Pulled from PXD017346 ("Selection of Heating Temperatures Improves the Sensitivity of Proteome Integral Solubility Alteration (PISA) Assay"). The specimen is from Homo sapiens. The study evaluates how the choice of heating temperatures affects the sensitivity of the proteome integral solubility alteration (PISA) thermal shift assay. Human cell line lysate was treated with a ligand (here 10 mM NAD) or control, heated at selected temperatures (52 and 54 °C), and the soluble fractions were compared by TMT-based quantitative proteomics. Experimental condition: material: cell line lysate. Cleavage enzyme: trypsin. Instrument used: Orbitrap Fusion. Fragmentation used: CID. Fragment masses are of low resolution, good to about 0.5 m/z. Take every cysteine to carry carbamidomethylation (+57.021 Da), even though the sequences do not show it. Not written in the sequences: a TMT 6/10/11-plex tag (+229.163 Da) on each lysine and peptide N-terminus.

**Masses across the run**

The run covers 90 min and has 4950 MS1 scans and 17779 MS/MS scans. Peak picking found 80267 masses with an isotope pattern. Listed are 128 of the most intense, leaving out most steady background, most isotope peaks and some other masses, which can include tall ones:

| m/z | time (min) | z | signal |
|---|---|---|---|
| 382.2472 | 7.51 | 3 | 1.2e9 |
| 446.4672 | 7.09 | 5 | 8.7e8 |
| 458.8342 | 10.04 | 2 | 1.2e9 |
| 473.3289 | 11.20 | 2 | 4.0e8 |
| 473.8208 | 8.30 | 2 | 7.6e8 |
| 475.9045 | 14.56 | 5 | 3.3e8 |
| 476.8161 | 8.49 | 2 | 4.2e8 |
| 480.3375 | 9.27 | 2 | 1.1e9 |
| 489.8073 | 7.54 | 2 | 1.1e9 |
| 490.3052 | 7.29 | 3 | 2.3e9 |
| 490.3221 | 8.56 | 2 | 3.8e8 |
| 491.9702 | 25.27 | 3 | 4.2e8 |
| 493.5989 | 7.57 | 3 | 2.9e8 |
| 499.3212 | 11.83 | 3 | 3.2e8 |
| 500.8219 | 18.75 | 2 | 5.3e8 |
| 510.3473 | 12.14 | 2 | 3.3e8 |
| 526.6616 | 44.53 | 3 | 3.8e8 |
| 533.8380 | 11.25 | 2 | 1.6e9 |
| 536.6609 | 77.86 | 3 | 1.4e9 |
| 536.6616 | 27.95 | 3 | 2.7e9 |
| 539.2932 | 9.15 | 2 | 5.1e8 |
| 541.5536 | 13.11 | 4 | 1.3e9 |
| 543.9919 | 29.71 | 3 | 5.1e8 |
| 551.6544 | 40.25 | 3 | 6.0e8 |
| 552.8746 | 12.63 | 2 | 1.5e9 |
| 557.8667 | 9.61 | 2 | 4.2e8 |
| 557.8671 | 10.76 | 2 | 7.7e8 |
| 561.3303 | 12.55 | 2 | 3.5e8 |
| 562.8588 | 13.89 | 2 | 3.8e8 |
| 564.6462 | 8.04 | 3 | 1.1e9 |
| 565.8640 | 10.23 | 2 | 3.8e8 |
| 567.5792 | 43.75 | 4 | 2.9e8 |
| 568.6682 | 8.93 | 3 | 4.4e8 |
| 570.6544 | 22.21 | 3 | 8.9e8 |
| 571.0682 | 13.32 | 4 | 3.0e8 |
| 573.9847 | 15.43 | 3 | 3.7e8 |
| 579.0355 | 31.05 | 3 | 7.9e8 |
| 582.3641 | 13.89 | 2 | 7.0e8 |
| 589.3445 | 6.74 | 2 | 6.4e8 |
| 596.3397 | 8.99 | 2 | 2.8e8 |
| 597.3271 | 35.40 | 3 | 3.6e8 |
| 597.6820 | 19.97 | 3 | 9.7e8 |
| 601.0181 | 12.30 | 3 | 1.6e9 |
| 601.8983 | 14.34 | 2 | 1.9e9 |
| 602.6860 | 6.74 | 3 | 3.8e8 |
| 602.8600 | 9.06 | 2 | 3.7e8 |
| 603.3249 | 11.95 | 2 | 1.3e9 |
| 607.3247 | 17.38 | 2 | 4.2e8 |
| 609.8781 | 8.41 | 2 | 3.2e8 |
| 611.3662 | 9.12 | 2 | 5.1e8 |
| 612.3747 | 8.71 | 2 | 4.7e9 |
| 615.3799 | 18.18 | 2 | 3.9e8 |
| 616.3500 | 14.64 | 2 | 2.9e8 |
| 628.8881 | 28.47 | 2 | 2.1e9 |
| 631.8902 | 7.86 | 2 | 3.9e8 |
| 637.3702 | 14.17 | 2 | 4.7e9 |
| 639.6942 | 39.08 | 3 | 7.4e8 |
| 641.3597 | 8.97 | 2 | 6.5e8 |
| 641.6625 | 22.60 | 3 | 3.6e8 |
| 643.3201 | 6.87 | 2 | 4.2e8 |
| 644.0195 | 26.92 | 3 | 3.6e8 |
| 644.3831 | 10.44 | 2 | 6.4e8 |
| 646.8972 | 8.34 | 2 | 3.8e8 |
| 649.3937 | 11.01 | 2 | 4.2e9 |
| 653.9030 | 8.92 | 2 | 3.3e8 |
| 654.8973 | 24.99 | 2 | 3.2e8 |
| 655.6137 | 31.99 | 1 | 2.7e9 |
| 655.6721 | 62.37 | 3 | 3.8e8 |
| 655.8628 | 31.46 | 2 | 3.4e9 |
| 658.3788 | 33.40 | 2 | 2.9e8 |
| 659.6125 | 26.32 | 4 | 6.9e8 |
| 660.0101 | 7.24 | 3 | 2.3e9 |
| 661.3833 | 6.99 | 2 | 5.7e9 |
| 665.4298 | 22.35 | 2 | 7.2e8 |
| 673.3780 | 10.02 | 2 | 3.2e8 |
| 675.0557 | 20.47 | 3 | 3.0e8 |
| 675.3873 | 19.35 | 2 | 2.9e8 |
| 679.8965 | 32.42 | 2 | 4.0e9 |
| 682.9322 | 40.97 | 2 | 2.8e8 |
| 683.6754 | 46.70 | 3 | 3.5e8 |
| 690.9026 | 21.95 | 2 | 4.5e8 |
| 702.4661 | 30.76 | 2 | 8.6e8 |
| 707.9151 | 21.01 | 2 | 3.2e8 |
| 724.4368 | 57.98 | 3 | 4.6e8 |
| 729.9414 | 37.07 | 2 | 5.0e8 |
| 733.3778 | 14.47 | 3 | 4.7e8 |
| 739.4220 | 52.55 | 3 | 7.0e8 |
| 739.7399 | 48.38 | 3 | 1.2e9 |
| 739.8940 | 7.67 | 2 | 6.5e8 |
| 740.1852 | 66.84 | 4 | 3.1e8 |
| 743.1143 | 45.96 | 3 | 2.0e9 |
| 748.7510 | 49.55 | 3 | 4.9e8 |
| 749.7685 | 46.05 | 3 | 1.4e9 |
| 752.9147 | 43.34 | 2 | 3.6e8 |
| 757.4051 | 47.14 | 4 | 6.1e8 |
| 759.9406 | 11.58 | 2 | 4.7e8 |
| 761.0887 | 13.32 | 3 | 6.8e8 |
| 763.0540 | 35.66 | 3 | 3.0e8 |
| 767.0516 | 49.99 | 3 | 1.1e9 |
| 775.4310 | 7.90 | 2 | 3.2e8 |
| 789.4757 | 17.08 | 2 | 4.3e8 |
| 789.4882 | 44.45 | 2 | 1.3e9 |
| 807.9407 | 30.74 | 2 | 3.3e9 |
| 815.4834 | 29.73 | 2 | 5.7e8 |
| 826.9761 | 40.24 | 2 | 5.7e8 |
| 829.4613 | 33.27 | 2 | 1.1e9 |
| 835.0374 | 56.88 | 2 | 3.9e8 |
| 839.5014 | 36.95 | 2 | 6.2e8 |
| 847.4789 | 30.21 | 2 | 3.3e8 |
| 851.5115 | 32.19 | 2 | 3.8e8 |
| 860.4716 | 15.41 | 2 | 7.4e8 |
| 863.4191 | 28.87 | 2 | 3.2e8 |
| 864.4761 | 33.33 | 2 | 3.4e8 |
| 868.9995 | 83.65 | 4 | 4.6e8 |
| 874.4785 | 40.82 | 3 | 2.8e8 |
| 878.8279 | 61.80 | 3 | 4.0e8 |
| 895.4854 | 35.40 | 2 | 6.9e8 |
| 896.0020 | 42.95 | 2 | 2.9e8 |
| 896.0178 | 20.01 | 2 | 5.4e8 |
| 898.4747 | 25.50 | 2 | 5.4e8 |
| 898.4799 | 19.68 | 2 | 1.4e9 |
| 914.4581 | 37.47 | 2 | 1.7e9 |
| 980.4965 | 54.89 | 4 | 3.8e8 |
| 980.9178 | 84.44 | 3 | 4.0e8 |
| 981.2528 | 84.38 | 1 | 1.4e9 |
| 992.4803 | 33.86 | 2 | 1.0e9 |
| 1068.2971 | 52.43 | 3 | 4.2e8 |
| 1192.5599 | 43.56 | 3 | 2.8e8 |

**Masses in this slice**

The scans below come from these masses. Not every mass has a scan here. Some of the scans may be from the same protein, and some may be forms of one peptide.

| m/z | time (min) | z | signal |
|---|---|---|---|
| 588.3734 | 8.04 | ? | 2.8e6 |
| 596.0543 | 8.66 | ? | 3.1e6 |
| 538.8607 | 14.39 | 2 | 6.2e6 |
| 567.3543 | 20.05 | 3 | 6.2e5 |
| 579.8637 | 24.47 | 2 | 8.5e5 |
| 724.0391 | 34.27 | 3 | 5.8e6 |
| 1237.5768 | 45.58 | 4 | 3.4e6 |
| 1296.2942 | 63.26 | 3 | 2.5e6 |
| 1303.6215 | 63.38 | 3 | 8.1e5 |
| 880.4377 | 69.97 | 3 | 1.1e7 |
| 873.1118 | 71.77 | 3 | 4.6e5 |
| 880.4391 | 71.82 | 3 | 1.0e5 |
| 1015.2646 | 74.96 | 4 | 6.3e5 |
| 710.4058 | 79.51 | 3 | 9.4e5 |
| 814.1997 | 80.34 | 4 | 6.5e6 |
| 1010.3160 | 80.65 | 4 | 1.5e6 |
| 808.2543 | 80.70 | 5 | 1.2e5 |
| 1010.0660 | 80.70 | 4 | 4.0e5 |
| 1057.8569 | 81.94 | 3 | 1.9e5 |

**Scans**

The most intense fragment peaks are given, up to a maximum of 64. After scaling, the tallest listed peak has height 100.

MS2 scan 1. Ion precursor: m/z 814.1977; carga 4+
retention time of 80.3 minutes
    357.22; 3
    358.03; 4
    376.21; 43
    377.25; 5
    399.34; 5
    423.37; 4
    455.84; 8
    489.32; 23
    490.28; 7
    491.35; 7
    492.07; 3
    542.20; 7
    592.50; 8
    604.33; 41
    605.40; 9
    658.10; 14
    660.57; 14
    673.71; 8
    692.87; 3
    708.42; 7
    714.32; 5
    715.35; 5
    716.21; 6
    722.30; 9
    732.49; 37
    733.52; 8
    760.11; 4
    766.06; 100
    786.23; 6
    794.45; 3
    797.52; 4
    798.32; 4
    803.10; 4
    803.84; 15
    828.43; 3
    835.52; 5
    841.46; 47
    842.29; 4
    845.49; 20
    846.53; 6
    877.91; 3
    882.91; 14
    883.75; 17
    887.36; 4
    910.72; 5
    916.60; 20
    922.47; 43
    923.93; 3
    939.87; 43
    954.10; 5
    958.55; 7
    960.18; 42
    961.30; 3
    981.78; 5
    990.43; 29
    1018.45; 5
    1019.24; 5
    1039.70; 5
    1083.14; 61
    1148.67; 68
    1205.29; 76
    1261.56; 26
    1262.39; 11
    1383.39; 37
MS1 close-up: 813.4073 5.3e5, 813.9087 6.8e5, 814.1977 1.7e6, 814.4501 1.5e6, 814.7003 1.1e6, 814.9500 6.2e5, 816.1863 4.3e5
Best hit: RGPTGVIATTMTDSFLTGQ[+0.9840]MLLQDLK - 70%
Protein: NADPH:adrenodoxin oxidoreductase, mitochondrial (FDXR, P22570), if the peptide is right
Fragment matches: 376.21 [y1]; 489.32 [y2]; 604.33 [y3]; 732.49 [y4]; 845.49 [y5]; 423.37 [y5++]; 958.55 [y6]; 797.52 [b6]; 399.34 [b6++]; 455.84 [b7++]; 491.35 [b8++]; 592.50 [b10++]; 658.10 [b11++]; 708.42 [b12++]; 766.06 [b13++]; 882.91 [b15++]; 939.87 [b16++]; 990.43 [b17++]; 1018.45 [b18++]; 1083.14 [b19++]; 1148.67 [b20++]; 1205.29 [b21++]; 1261.56 [b22++]; 1383.39 [b24++]; 714.32 [y4-H2O]; 828.43 [y5-NH3]; 377.25 [y1 isotope]; 490.28 [y2 isotope]; 605.40 [y3 isotope]; 733.52 [y4 isotope]; 846.53 [y5 isotope]

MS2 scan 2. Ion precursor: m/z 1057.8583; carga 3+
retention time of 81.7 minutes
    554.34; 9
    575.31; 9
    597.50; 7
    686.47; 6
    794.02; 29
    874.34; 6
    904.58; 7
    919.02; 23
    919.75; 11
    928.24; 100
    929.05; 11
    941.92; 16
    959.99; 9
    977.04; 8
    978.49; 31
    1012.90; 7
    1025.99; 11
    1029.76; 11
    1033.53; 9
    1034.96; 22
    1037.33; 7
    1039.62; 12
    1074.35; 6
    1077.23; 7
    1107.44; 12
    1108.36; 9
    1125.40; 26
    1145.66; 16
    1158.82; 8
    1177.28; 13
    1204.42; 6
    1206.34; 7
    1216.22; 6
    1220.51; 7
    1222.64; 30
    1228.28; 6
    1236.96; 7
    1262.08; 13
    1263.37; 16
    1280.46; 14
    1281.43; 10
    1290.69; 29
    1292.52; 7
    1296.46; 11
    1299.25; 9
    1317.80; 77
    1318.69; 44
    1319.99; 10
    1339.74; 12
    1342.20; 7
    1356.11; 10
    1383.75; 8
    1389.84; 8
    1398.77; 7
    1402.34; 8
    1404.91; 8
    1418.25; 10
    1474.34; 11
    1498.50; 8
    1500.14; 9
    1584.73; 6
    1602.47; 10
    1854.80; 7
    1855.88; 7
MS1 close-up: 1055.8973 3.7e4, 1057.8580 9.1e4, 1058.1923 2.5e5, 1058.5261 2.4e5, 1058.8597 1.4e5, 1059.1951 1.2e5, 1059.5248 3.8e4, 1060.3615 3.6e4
Best hit: IMDFLEEPIPGVGTYDDFNTIDWVR - 90%
Protein: H(+)/Cl(-) exchange transporter 5 (CLCN5, P51795)
Fragment matches: 575.31 [y4]; 1280.46 [y10]; 1854.80 [y16]; 928.24 [y16++]; 1292.52 [y22++]; 978.49 [b6]; 1107.44 [b7]; 554.34 [b7++]; 1204.42 [b8]; 1317.80 [b9]; 1299.25 [b21++]; 1263.37 [y10-NH3]; 1584.73 [y13-NH3]; 919.02 [y16-H2O++]; 1108.36 [b7 isotope]; 1281.43 [y10 isotope]; 1318.69 [b9 isotope]; 1855.88 [y16 isotope]

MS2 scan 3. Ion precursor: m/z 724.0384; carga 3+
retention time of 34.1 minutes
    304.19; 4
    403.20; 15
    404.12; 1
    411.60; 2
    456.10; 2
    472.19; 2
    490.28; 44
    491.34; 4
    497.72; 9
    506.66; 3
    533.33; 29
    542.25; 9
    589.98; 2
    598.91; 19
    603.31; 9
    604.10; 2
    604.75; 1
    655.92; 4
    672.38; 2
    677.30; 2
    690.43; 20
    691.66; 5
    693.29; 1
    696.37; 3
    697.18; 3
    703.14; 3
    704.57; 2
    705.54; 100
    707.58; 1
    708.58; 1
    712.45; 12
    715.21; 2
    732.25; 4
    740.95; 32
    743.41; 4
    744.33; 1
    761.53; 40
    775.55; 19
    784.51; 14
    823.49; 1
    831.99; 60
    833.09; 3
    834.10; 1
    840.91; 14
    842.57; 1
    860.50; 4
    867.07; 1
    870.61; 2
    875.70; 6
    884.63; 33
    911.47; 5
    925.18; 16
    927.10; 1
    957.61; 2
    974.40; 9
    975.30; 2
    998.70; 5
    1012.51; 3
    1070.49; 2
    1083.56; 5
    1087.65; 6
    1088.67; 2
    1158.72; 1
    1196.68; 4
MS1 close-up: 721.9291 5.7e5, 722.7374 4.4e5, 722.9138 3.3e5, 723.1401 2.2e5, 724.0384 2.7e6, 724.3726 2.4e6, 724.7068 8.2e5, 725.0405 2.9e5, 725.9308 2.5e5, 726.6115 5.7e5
Best hit: DACTYATALNVASLSVER - 99%
Protein: Neurotensin receptor type 1 (NTSR1, P30989)
Fragment matches: 304.19 [y2]; 403.20 [y3]; 490.28 [y4]; 603.31 [y5]; 690.43 [y6]; 761.53 [y7]; 860.50 [y8]; 1087.65 [y10]; 1158.72 [y11]; 911.47 [b6]; 1012.51 [b7]; 1083.56 [b8]; 542.25 [b8++]; 1196.68 [b9]; 598.91 [b9++]; 655.92 [b10++]; 705.54 [b11++]; 740.95 [b12++]; 784.51 [b13++]; 840.91 [b14++]; 884.63 [b15++]; 998.70 [b17++]; 672.38 [y6-H2O]; 743.41 [y7-H2O]; 696.37 [b11-H2O++]; 775.55 [b13-H2O++]; 831.99 [b14-H2O++]; 875.70 [b15-H2O++]; 925.18 [b16-H2O++]; 404.12 [y3 isotope]; 491.34 [y4 isotope]; 744.33 [y7-H2O isotope]; 1088.67 [y10 isotope]

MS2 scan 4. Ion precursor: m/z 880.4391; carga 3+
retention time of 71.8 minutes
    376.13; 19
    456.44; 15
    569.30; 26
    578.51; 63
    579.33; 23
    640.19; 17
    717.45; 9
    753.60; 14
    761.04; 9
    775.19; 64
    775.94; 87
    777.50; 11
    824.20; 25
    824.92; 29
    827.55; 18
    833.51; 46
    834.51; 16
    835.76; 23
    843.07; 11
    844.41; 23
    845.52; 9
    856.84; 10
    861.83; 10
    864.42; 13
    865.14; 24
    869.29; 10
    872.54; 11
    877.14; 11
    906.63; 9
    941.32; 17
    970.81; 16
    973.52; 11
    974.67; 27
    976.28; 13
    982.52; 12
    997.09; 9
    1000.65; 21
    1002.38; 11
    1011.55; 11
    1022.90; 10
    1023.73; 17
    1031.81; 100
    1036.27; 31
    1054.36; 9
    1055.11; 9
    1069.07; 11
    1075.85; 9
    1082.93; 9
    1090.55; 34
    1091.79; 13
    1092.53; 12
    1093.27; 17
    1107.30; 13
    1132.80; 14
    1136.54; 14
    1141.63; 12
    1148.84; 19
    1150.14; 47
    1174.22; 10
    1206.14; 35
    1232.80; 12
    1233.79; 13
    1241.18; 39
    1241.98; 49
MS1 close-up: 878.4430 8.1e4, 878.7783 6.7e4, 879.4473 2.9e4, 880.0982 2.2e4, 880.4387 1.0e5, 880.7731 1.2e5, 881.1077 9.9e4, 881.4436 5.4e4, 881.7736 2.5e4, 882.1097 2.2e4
Best hit: no peptide assigned

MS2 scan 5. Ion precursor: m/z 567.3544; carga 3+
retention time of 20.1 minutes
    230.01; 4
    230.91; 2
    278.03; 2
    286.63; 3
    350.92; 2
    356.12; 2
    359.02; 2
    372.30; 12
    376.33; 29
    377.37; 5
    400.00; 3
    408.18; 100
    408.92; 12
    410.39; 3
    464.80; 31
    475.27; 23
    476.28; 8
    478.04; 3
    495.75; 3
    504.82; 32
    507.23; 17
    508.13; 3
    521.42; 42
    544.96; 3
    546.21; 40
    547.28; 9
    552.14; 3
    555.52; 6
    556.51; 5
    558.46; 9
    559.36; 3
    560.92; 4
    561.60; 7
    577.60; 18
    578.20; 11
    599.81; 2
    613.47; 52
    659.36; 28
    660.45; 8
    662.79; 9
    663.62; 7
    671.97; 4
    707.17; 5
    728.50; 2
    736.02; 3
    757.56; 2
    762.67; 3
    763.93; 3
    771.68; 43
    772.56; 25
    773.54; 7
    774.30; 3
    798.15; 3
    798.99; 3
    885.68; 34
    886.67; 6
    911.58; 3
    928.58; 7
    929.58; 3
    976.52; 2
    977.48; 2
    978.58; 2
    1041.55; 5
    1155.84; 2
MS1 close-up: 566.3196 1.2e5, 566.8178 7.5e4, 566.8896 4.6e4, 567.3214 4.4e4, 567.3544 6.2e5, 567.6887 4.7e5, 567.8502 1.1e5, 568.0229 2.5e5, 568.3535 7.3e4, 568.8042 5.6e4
Best hit: GREQDLILAVK - 99%
Protein: Caskin-2 (CASKIN2, Q8WXE0)
Fragment matches: 376.33 [y1]; 475.27 [y2]; 546.21 [y3]; 659.36 [y4]; 885.68 [y6]; 408.18 [b5++]; 928.58 [b6]; 464.80 [b6++]; 1041.55 [b7]; 521.42 [b7++]; 577.60 [b8++]; 613.47 [b9++]; 662.79 [b10++]; 377.37 [y1 isotope]; 476.28 [y2 isotope]; 547.28 [y3 isotope]; 660.45 [y4 isotope]; 886.67 [y6 isotope]; 929.58 [b6 isotope]

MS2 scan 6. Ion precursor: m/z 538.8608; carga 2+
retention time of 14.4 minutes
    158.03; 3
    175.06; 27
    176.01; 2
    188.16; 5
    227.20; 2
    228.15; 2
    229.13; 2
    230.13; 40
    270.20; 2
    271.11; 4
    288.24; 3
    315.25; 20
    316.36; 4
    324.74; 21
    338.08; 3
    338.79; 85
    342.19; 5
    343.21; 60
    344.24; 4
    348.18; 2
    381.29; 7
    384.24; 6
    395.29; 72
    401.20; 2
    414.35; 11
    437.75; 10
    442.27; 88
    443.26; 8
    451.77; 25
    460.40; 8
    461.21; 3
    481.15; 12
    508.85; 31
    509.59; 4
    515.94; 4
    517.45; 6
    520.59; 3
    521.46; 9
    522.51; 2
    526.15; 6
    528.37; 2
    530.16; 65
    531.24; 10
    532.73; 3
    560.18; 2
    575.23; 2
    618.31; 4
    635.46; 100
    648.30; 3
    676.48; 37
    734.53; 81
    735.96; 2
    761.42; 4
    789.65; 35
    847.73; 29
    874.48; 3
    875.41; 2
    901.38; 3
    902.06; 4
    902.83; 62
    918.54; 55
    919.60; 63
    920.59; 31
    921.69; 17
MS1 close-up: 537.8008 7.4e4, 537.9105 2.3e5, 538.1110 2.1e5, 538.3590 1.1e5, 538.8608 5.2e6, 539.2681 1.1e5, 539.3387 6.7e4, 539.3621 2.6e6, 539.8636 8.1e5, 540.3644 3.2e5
Best hit: IVPHLLR - 90%
Protein: Proteasome adapter and scaffold protein ECM29 (ECPAS, Q5VYK3)
Fragment matches: 175.06 [y1]; 288.24 [y2]; 401.20 [y3]; 635.46 [y5]; 734.53 [y6]; 343.21 [b1]; 442.27 [b2]; 676.48 [b4]; 338.79 [b4++]; 789.65 [b5]; 395.29 [b5++]; 902.83 [b6]; 451.77 [b6++]; 384.24 [y3-NH3]; 521.46 [b3-H2O]; 315.25 [a1]; 414.35 [a2]; 530.16 [parent-H2O++]; 443.26 [b2 isotope]; 522.51 [b3-H2O isotope]

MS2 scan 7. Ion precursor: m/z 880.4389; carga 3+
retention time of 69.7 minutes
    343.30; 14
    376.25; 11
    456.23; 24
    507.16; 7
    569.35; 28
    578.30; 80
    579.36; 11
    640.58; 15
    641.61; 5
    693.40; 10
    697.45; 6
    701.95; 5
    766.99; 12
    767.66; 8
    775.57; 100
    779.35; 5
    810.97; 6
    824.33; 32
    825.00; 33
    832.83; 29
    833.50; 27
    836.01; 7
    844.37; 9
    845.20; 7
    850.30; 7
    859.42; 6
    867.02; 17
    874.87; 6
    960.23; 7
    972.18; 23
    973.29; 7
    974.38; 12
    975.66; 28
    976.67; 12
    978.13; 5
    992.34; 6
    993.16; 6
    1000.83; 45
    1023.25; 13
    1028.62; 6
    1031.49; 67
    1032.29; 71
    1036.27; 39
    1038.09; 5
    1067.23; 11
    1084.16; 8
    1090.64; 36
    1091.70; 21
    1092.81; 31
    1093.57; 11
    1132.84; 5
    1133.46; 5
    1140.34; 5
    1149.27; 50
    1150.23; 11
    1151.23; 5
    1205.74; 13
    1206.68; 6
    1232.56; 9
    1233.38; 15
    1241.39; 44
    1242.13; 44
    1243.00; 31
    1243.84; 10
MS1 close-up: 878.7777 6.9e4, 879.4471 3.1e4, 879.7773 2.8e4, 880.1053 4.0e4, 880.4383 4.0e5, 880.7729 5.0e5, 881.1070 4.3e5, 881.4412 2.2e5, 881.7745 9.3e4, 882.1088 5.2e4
Best hit: not identified

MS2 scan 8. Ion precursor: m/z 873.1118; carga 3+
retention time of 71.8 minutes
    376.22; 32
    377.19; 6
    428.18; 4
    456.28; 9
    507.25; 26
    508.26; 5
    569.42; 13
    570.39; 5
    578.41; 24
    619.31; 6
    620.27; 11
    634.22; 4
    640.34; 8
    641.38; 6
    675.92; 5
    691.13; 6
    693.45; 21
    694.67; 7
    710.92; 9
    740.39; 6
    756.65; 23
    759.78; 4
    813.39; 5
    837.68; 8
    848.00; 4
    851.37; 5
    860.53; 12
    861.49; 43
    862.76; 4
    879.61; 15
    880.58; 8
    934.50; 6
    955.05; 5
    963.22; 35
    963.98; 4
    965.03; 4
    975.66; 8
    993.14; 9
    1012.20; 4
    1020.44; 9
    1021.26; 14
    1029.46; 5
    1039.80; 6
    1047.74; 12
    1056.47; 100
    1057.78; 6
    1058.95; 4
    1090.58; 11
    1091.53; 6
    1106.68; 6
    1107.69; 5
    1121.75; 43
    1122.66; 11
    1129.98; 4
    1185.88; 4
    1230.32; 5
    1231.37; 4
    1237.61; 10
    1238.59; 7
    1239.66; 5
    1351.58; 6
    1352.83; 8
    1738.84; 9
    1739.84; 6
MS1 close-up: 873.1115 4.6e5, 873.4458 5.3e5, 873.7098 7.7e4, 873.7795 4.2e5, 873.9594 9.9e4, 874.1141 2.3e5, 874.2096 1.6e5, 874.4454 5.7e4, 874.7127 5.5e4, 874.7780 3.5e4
Best hit: LLLAGYDDFNCNIWDAMK - 99%
Protein: Guanine nucleotide-binding protein G(I)/G(S)/G(T) subunit beta-2 (GNB2, P62879)
Fragment matches: 376.22 [y1]; 507.25 [y2]; 578.41 [y3]; 693.45 [y4]; 1106.68 [y7]; 879.61 [y12++]; 456.28 [b2]; 569.42 [b3]; 640.34 [b4]; 860.53 [b6]; 975.66 [b7]; 1090.58 [b8]; 1237.61 [b9]; 619.31 [b9++]; 1351.58 [b10]; 756.65 [b11++]; 1738.84 [b13]; 963.22 [b14++]; 1020.44 [b15++]; 1056.47 [b16++]; 1121.75 [b17++]; 377.19 [y1 isotope]; 508.26 [y2 isotope]; 570.39 [b3 isotope]; 1091.53 [b8 isotope]; 1107.69 [y7 isotope]; 1238.59 [b9 isotope]; 1739.84 [b13 isotope]

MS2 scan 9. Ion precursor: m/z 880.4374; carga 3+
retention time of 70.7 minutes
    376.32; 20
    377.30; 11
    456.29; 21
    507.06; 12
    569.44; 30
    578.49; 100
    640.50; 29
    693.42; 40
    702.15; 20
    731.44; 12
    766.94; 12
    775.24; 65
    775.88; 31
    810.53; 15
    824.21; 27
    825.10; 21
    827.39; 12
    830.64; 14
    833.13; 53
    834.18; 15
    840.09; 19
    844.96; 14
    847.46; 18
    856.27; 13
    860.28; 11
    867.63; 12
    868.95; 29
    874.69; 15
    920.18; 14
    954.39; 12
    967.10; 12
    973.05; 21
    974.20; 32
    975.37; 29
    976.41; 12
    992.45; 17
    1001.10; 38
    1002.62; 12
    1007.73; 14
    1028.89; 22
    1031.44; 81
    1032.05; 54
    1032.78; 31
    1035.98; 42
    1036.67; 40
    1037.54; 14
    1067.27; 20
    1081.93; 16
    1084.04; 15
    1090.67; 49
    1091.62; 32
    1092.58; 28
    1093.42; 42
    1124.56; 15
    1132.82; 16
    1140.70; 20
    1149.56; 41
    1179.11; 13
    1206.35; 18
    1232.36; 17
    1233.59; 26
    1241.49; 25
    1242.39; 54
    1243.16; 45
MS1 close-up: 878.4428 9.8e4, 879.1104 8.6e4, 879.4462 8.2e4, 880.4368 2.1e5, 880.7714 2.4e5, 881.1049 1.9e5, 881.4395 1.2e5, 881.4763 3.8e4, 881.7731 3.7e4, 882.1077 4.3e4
Relative to scan 8, the neutral mass is about 21.98 Da heavier. The peaks in common include scan 8's b2, b3, b4, b8, y1 and y3. Moved by the same mass, divided by the ion's charge: that scan's b15++ to 1031.44, b16++ to 1067.27, b17++ to 1132.82.
Best hit: LLLAGYDDFNCNIWDAMK + a sodium ion in place of a proton (+21.982 Da) (site open) - 90%
Protein: Guanine nucleotide-binding protein G(I)/G(S)/G(T) subunit beta-2 (GNB2, P62879)
Fragment matches: 376.32 [y1]; 578.49 [y3]; 702.15 [y9++]; 775.24 [y10++]; 833.13 [y11++]; 1035.98 [y15++]; 456.29 [b2]; 569.44 [b3]; 640.50 [b4]; 1090.67 [b8]; 1031.44 [b15++]; 1067.27 [b16++]; 1132.82 [b17++]; 874.69 [parent-H2O+++]; 1091.62 [b8 isotope]

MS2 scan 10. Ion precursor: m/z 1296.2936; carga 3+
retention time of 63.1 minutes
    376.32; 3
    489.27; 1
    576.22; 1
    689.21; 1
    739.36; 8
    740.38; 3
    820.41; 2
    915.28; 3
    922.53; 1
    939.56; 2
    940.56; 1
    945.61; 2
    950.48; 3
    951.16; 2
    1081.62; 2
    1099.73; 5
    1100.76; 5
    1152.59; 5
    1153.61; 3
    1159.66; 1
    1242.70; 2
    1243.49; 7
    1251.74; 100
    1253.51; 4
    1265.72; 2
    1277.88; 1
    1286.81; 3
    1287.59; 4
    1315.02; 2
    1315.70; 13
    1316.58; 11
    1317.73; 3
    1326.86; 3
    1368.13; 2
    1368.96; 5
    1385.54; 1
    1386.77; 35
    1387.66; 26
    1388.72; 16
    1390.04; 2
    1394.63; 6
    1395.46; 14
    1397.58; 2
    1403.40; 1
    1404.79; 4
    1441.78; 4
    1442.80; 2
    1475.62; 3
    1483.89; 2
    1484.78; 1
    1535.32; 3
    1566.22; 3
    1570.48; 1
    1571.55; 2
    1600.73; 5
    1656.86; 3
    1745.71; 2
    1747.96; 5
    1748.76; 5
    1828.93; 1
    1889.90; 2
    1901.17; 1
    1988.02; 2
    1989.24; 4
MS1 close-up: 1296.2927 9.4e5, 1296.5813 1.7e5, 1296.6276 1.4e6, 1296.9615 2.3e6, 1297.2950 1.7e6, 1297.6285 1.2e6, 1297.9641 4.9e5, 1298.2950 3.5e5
Best hit: SSWVMTCAYAPSGNFVACGGLDNICSIYSLK - 99%
Protein: Guanine nucleotide-binding protein G(I)/G(S)/G(T) subunit beta-2 (GNB2, P62879)
Fragment matches: 939.56 [y6]; 1099.73 [y7]; 1326.86 [y9]; 1441.78 [y10]; 1828.93 [y14]; 950.48 [y15++]; 1286.81 [y22++]; 820.41 [b5]; 1152.59 [b8]; 1315.70 [b9]; 1386.77 [b10]; 1988.02 [b16]; 940.56 [y6 isotope]; 1153.61 [b8 isotope]; 1316.58 [b9 isotope]; 1387.66 [b10 isotope]; 1442.80 [y10 isotope]

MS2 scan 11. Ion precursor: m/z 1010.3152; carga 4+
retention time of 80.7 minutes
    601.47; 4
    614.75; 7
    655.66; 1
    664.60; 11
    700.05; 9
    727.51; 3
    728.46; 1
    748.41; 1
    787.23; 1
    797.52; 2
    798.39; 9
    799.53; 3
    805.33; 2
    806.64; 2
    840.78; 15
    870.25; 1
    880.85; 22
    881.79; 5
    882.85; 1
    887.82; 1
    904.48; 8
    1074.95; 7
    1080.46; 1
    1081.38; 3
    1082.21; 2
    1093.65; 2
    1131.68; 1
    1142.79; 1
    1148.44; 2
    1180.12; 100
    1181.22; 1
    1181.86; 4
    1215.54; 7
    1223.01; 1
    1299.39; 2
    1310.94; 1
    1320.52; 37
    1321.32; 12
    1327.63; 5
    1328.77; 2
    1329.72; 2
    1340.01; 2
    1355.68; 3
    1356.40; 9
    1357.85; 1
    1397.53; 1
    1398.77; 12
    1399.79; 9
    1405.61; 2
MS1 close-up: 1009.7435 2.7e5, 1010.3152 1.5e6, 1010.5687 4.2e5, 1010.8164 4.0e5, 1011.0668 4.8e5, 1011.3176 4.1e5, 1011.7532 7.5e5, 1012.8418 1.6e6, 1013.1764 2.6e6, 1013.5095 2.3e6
Best hit: SEPALAPADFVAPLAPLPIPSN[+0.9840]LFVPTPVSSVRPQGR - 40%; else SEPALAPADFVAPLAPLPIPSNLFVPTPVSSVRPQGR at M+1 - 10%; else SEPALAPADFVAPLAPLPIPSNLFVPTPVSSVRPQ[+0.9840]GR - 10%
Protein: Isoform 5 of Protein transport protein Sec16A (SEC16A, O15027-5), if the peptide is right
Fragment matches (first sequence): 1180.12 [y22++]; 1215.54 [y23++]; 1320.52 [y25++]; 880.85 [y25+++]; 1356.40 [y26++]; 904.48 [y26+++]; 727.51 [b5]; 798.39 [b6]; 1327.63 [b11]; 664.60 [b11++]; 1398.77 [b12]; 700.05 [b12++]; 840.78 [b15++]; 728.46 [b5 isotope]; 1328.77 [b11 isotope]; 1399.79 [b12 isotope]

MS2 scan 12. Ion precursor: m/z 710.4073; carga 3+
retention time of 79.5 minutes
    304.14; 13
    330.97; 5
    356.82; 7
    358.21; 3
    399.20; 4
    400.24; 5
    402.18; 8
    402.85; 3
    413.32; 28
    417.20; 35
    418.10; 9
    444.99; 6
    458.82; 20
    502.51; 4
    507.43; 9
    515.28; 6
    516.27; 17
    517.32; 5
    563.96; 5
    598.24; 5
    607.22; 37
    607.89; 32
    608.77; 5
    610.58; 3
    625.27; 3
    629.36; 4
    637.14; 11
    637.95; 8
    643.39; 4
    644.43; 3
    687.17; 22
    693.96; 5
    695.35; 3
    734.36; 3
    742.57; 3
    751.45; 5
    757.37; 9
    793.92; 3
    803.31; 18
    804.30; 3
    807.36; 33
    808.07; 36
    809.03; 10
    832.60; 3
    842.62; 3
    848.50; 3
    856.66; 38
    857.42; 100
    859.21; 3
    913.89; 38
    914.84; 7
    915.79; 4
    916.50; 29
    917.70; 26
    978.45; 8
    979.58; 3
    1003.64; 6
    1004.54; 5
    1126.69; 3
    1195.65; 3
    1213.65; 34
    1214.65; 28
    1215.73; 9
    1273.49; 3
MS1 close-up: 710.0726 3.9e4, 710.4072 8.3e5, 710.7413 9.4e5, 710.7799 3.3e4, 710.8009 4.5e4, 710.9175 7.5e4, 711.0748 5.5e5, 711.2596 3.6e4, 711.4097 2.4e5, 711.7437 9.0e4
Best hit: GIDQCIPLFVQLVLER - 99%
Protein: Importin-8 (IPO8, O15397)
Fragment matches: 304.14 [y2]; 417.20 [y3]; 516.27 [y4]; 629.36 [y5]; 757.37 [y6]; 1003.64 [y8]; 1213.65 [y10]; 607.22 [y10++]; 808.07 [y13++]; 400.24 [b2]; 515.28 [b3]; 643.39 [b4]; 803.31 [b5]; 916.50 [b6]; 458.82 [b6++]; 507.43 [b7++]; 1126.69 [b8]; 563.96 [b8++]; 637.14 [b9++]; 687.17 [b10++]; 807.36 [b12++]; 857.42 [b13++]; 913.89 [b14++]; 399.20 [y3-H2O]; 1195.65 [y10-H2O]; 625.27 [b4-H2O]; 418.10 [y3 isotope]; 517.32 [y4 isotope]; 804.30 [b5 isotope]; 1004.54 [y8 isotope]; 1214.65 [y10 isotope]

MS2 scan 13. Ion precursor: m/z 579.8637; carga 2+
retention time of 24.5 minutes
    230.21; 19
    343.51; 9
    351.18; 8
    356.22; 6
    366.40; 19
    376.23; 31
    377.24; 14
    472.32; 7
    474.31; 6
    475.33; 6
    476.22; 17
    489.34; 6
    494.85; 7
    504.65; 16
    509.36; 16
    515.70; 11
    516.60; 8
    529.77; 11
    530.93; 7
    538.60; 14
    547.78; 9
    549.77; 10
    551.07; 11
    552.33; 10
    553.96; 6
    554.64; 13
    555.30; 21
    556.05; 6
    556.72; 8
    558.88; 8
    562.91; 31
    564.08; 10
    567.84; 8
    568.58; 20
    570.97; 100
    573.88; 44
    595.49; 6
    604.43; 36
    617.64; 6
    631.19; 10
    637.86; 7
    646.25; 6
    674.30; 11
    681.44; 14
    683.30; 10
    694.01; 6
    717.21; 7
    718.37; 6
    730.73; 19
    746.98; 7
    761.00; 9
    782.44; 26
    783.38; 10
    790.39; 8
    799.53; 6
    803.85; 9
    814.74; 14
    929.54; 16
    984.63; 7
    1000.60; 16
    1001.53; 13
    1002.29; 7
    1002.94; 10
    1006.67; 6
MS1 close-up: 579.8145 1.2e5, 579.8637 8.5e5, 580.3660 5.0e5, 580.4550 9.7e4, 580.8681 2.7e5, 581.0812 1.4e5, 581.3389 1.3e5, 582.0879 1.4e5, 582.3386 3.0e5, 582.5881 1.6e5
Best hit: FVQPLLGR - 95%
Protein: Rho GTPase-activating protein 29 (ARHGAP29, Q52LW3)
Fragment matches: 555.30 [y5]; 683.30 [y6]; 782.44 [y7]; 476.22 [b2]; 604.43 [b3]; 984.63 [b7]; 570.97 [parent-H2O++]; 783.38 [y7 isotope]

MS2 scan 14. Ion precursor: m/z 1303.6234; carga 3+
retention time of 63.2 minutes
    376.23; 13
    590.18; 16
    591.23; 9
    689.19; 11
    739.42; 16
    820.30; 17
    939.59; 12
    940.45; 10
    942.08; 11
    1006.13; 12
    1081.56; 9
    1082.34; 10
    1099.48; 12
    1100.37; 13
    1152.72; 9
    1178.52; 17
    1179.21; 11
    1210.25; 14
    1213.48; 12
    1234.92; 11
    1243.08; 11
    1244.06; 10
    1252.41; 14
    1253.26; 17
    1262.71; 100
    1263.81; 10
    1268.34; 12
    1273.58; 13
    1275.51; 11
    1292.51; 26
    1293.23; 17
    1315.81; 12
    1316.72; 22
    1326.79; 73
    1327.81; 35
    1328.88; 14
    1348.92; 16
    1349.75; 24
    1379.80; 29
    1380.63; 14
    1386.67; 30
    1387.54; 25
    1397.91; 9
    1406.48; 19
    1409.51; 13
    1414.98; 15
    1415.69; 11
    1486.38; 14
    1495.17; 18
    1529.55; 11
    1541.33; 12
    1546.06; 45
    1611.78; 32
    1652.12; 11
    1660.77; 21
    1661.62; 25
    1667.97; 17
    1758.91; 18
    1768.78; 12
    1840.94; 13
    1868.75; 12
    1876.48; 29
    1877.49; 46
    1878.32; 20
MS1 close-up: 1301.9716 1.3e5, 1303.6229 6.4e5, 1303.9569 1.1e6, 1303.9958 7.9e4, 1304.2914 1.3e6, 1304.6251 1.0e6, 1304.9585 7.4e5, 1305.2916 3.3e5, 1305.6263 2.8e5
Best hit: SSWVMTCAYAPSGNFVACGGLDNICSIYSLK, carrying a sodium ion in place of a proton (+21.982 Da) at an undetermined site - 40%
Protein: Guanine nucleotide-binding protein G(I)/G(S)/G(T) subunit beta-2 (GNB2, P62879), if the peptide is right
Fragment matches: 376.23 [y1]; 739.42 [y4]; 939.59 [y6]; 1099.48 [y7]; 1326.79 [y9]; 1213.48 [y20++]; 1414.98 [y24++]; 1495.17 [y25++]; 1660.77 [y28++]; 590.18 [b3]; 689.19 [b4]; 820.30 [b5]; 1386.67 [b10]; 1292.51 [b22++]; 1348.92 [b23++]; 1529.55 [b26++]; 1253.26 [y21-H2O++]; 1081.56 [b7 or y7-H2O]; 1327.81 [y9 isotope]; 1387.54 [b10 isotope]

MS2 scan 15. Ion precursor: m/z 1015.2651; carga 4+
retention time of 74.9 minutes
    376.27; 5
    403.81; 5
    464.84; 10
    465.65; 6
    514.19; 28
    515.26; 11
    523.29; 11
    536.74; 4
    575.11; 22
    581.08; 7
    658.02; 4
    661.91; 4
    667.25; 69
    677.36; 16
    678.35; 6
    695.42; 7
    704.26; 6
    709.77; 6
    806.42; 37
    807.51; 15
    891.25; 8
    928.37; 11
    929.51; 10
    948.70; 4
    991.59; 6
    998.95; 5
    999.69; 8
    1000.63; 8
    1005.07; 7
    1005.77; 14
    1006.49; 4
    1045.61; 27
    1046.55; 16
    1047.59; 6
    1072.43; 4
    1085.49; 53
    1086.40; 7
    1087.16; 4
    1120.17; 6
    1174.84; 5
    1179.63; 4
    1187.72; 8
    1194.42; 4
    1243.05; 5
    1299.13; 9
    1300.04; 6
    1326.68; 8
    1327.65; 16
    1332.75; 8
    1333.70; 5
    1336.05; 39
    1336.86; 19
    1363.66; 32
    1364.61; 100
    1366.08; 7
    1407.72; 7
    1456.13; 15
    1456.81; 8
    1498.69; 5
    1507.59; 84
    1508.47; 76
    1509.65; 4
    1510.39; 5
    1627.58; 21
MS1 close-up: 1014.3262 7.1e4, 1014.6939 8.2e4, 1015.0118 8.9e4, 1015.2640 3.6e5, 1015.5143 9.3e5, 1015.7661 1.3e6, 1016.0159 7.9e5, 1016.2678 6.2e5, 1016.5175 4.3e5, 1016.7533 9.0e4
Best hit: IGYNPATVPFVPISGWHGDN[+0.9840]MLEPSPNMPWFK - 35%; else IGYN[+0.9840]PATVPFVPISGWHGDNMLEPSPNMPWFK - 20%
Same sequence; the site is what is uncertain.
Protein: Elongation factor 1-alpha 2 (EEF1A2, Q05639), if the peptide is right
Fragment matches (first sequence): 376.27 [y1]; 523.29 [y2]; 806.42 [y4]; 403.81 [y4++]; 575.11 [y7++]; 1332.75 [y9]; 667.25 [y9++]; 1336.05 [y21++]; 1507.59 [y24++]; 677.36 [b4]; 1045.61 [b8]; 1299.13 [b22++]; 1363.66 [b23++]; 1456.13 [b25++]; 1326.68 [y21-H2O++]; 928.37 [b7-H2O]; 678.35 [b4 isotope]; 807.51 [y4 isotope]; 1046.55 [b8 isotope]; 1333.70 [y9 isotope]

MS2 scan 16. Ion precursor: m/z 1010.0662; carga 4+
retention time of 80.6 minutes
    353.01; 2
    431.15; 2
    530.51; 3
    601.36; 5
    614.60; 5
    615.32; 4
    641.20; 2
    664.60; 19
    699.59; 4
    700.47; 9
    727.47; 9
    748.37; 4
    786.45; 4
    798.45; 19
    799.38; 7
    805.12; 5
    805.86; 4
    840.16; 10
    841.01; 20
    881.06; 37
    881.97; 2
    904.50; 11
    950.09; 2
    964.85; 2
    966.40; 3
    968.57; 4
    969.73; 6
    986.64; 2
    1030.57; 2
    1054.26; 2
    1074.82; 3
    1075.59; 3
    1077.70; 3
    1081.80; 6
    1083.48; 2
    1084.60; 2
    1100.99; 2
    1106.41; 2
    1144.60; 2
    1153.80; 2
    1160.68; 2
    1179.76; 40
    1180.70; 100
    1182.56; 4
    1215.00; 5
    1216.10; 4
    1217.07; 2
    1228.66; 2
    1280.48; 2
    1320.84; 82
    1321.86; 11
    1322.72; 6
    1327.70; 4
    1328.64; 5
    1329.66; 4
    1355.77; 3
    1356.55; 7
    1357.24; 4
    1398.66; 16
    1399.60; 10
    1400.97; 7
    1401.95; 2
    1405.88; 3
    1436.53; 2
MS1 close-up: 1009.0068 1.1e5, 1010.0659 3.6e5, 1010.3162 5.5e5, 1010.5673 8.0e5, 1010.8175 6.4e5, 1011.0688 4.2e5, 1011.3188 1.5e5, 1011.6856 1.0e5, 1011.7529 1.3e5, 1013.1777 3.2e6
Best hit: SEPALAPADFVAPLAPLPIPSNLFVPTPVSSVRPQGR - 90%
Protein: Isoform 5 of Protein transport protein Sec16A (SEC16A, O15027-5)
Fragment matches: 969.73 [y18++]; 1179.76 [y22++]; 1355.77 [y26++]; 904.50 [y26+++]; 727.47 [b5]; 798.45 [b6]; 966.40 [b8]; 1228.66 [b10]; 1327.70 [b11]; 664.60 [b11++]; 1398.66 [b12]; 968.57 [y9-NH3]; 1399.60 [b12 isotope]

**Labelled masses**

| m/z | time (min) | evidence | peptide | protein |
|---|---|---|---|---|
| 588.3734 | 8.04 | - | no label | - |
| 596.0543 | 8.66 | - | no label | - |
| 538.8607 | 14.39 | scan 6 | IVPHLLR | ECPAS |
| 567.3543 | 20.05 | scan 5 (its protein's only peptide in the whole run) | GREQDLILAVK | CASKIN2 (rests on one peptide) |
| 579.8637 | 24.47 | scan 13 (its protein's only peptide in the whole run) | FVQPLLGR | ARHGAP29 (rests on one peptide) |
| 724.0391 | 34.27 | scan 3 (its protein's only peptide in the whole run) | DACTYATALNVASLSVER | NTSR1 (rests on one peptide) |
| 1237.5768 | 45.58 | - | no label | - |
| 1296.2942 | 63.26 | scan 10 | SSWVMTCAYAPSGNFVACGGLDNICSIYSLK | GNB2 |
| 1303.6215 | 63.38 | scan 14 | SSWVMTCAYAPSGNFVACGGLDNICSIYSLK + a sodium ion in place of a proton (+21.982 Da) (site open) (only a guess) | GNB2, if the peptide is right |
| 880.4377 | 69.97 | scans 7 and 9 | LLLAGYDDFNCNIWDAMK and a sodium ion in place of a proton (+21.982 Da), position not fixed by the fragments | GNB2 |
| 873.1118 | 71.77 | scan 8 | LLLAGYDDFNCNIWDAMK | GNB2 |
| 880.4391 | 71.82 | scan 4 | no label | - |
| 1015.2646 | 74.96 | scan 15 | IGYNPATVPFVPISGWHGDN[+0.9840]MLEPSPNMPWFK (only a guess) | EEF1A2, if the peptide is right |
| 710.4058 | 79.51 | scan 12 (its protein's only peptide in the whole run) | GIDQCIPLFVQLVLER | IPO8 (rests on one peptide) |
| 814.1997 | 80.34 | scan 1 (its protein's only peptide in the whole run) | RGPTGVIATTMTDSFLTGQ[+0.9840]MLLQDLK (uncertain) | FDXR, if the peptide is right (rests on one peptide) |
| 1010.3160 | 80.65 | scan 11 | SEPALAPADFVAPLAPLPIPSN[+0.9840]LFVPTPVSSVRPQGR (only a guess) | SEC16A, if the peptide is right |
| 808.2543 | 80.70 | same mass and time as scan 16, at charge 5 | SEPALAPADFVAPLAPLPIPSNLFVPTPVSSVRPQGR | SEC16A |
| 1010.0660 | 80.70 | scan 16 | SEPALAPADFVAPLAPLPIPSNLFVPTPVSSVRPQGR | SEC16A |
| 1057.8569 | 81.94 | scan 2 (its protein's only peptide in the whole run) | IMDFLEEPIPGVGTYDDFNTIDWVR | CLCN5 (rests on one peptide) |

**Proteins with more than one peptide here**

- Scans 8, 9 and 10: 2 peptides of Guanine nucleotide-binding protein G(I)/G(S)/G(T) subunit beta-2 (GNB2, P62879). These scans cover residues 97-127 and 284-301 of its 340 residues. Scan 14 may belong here too.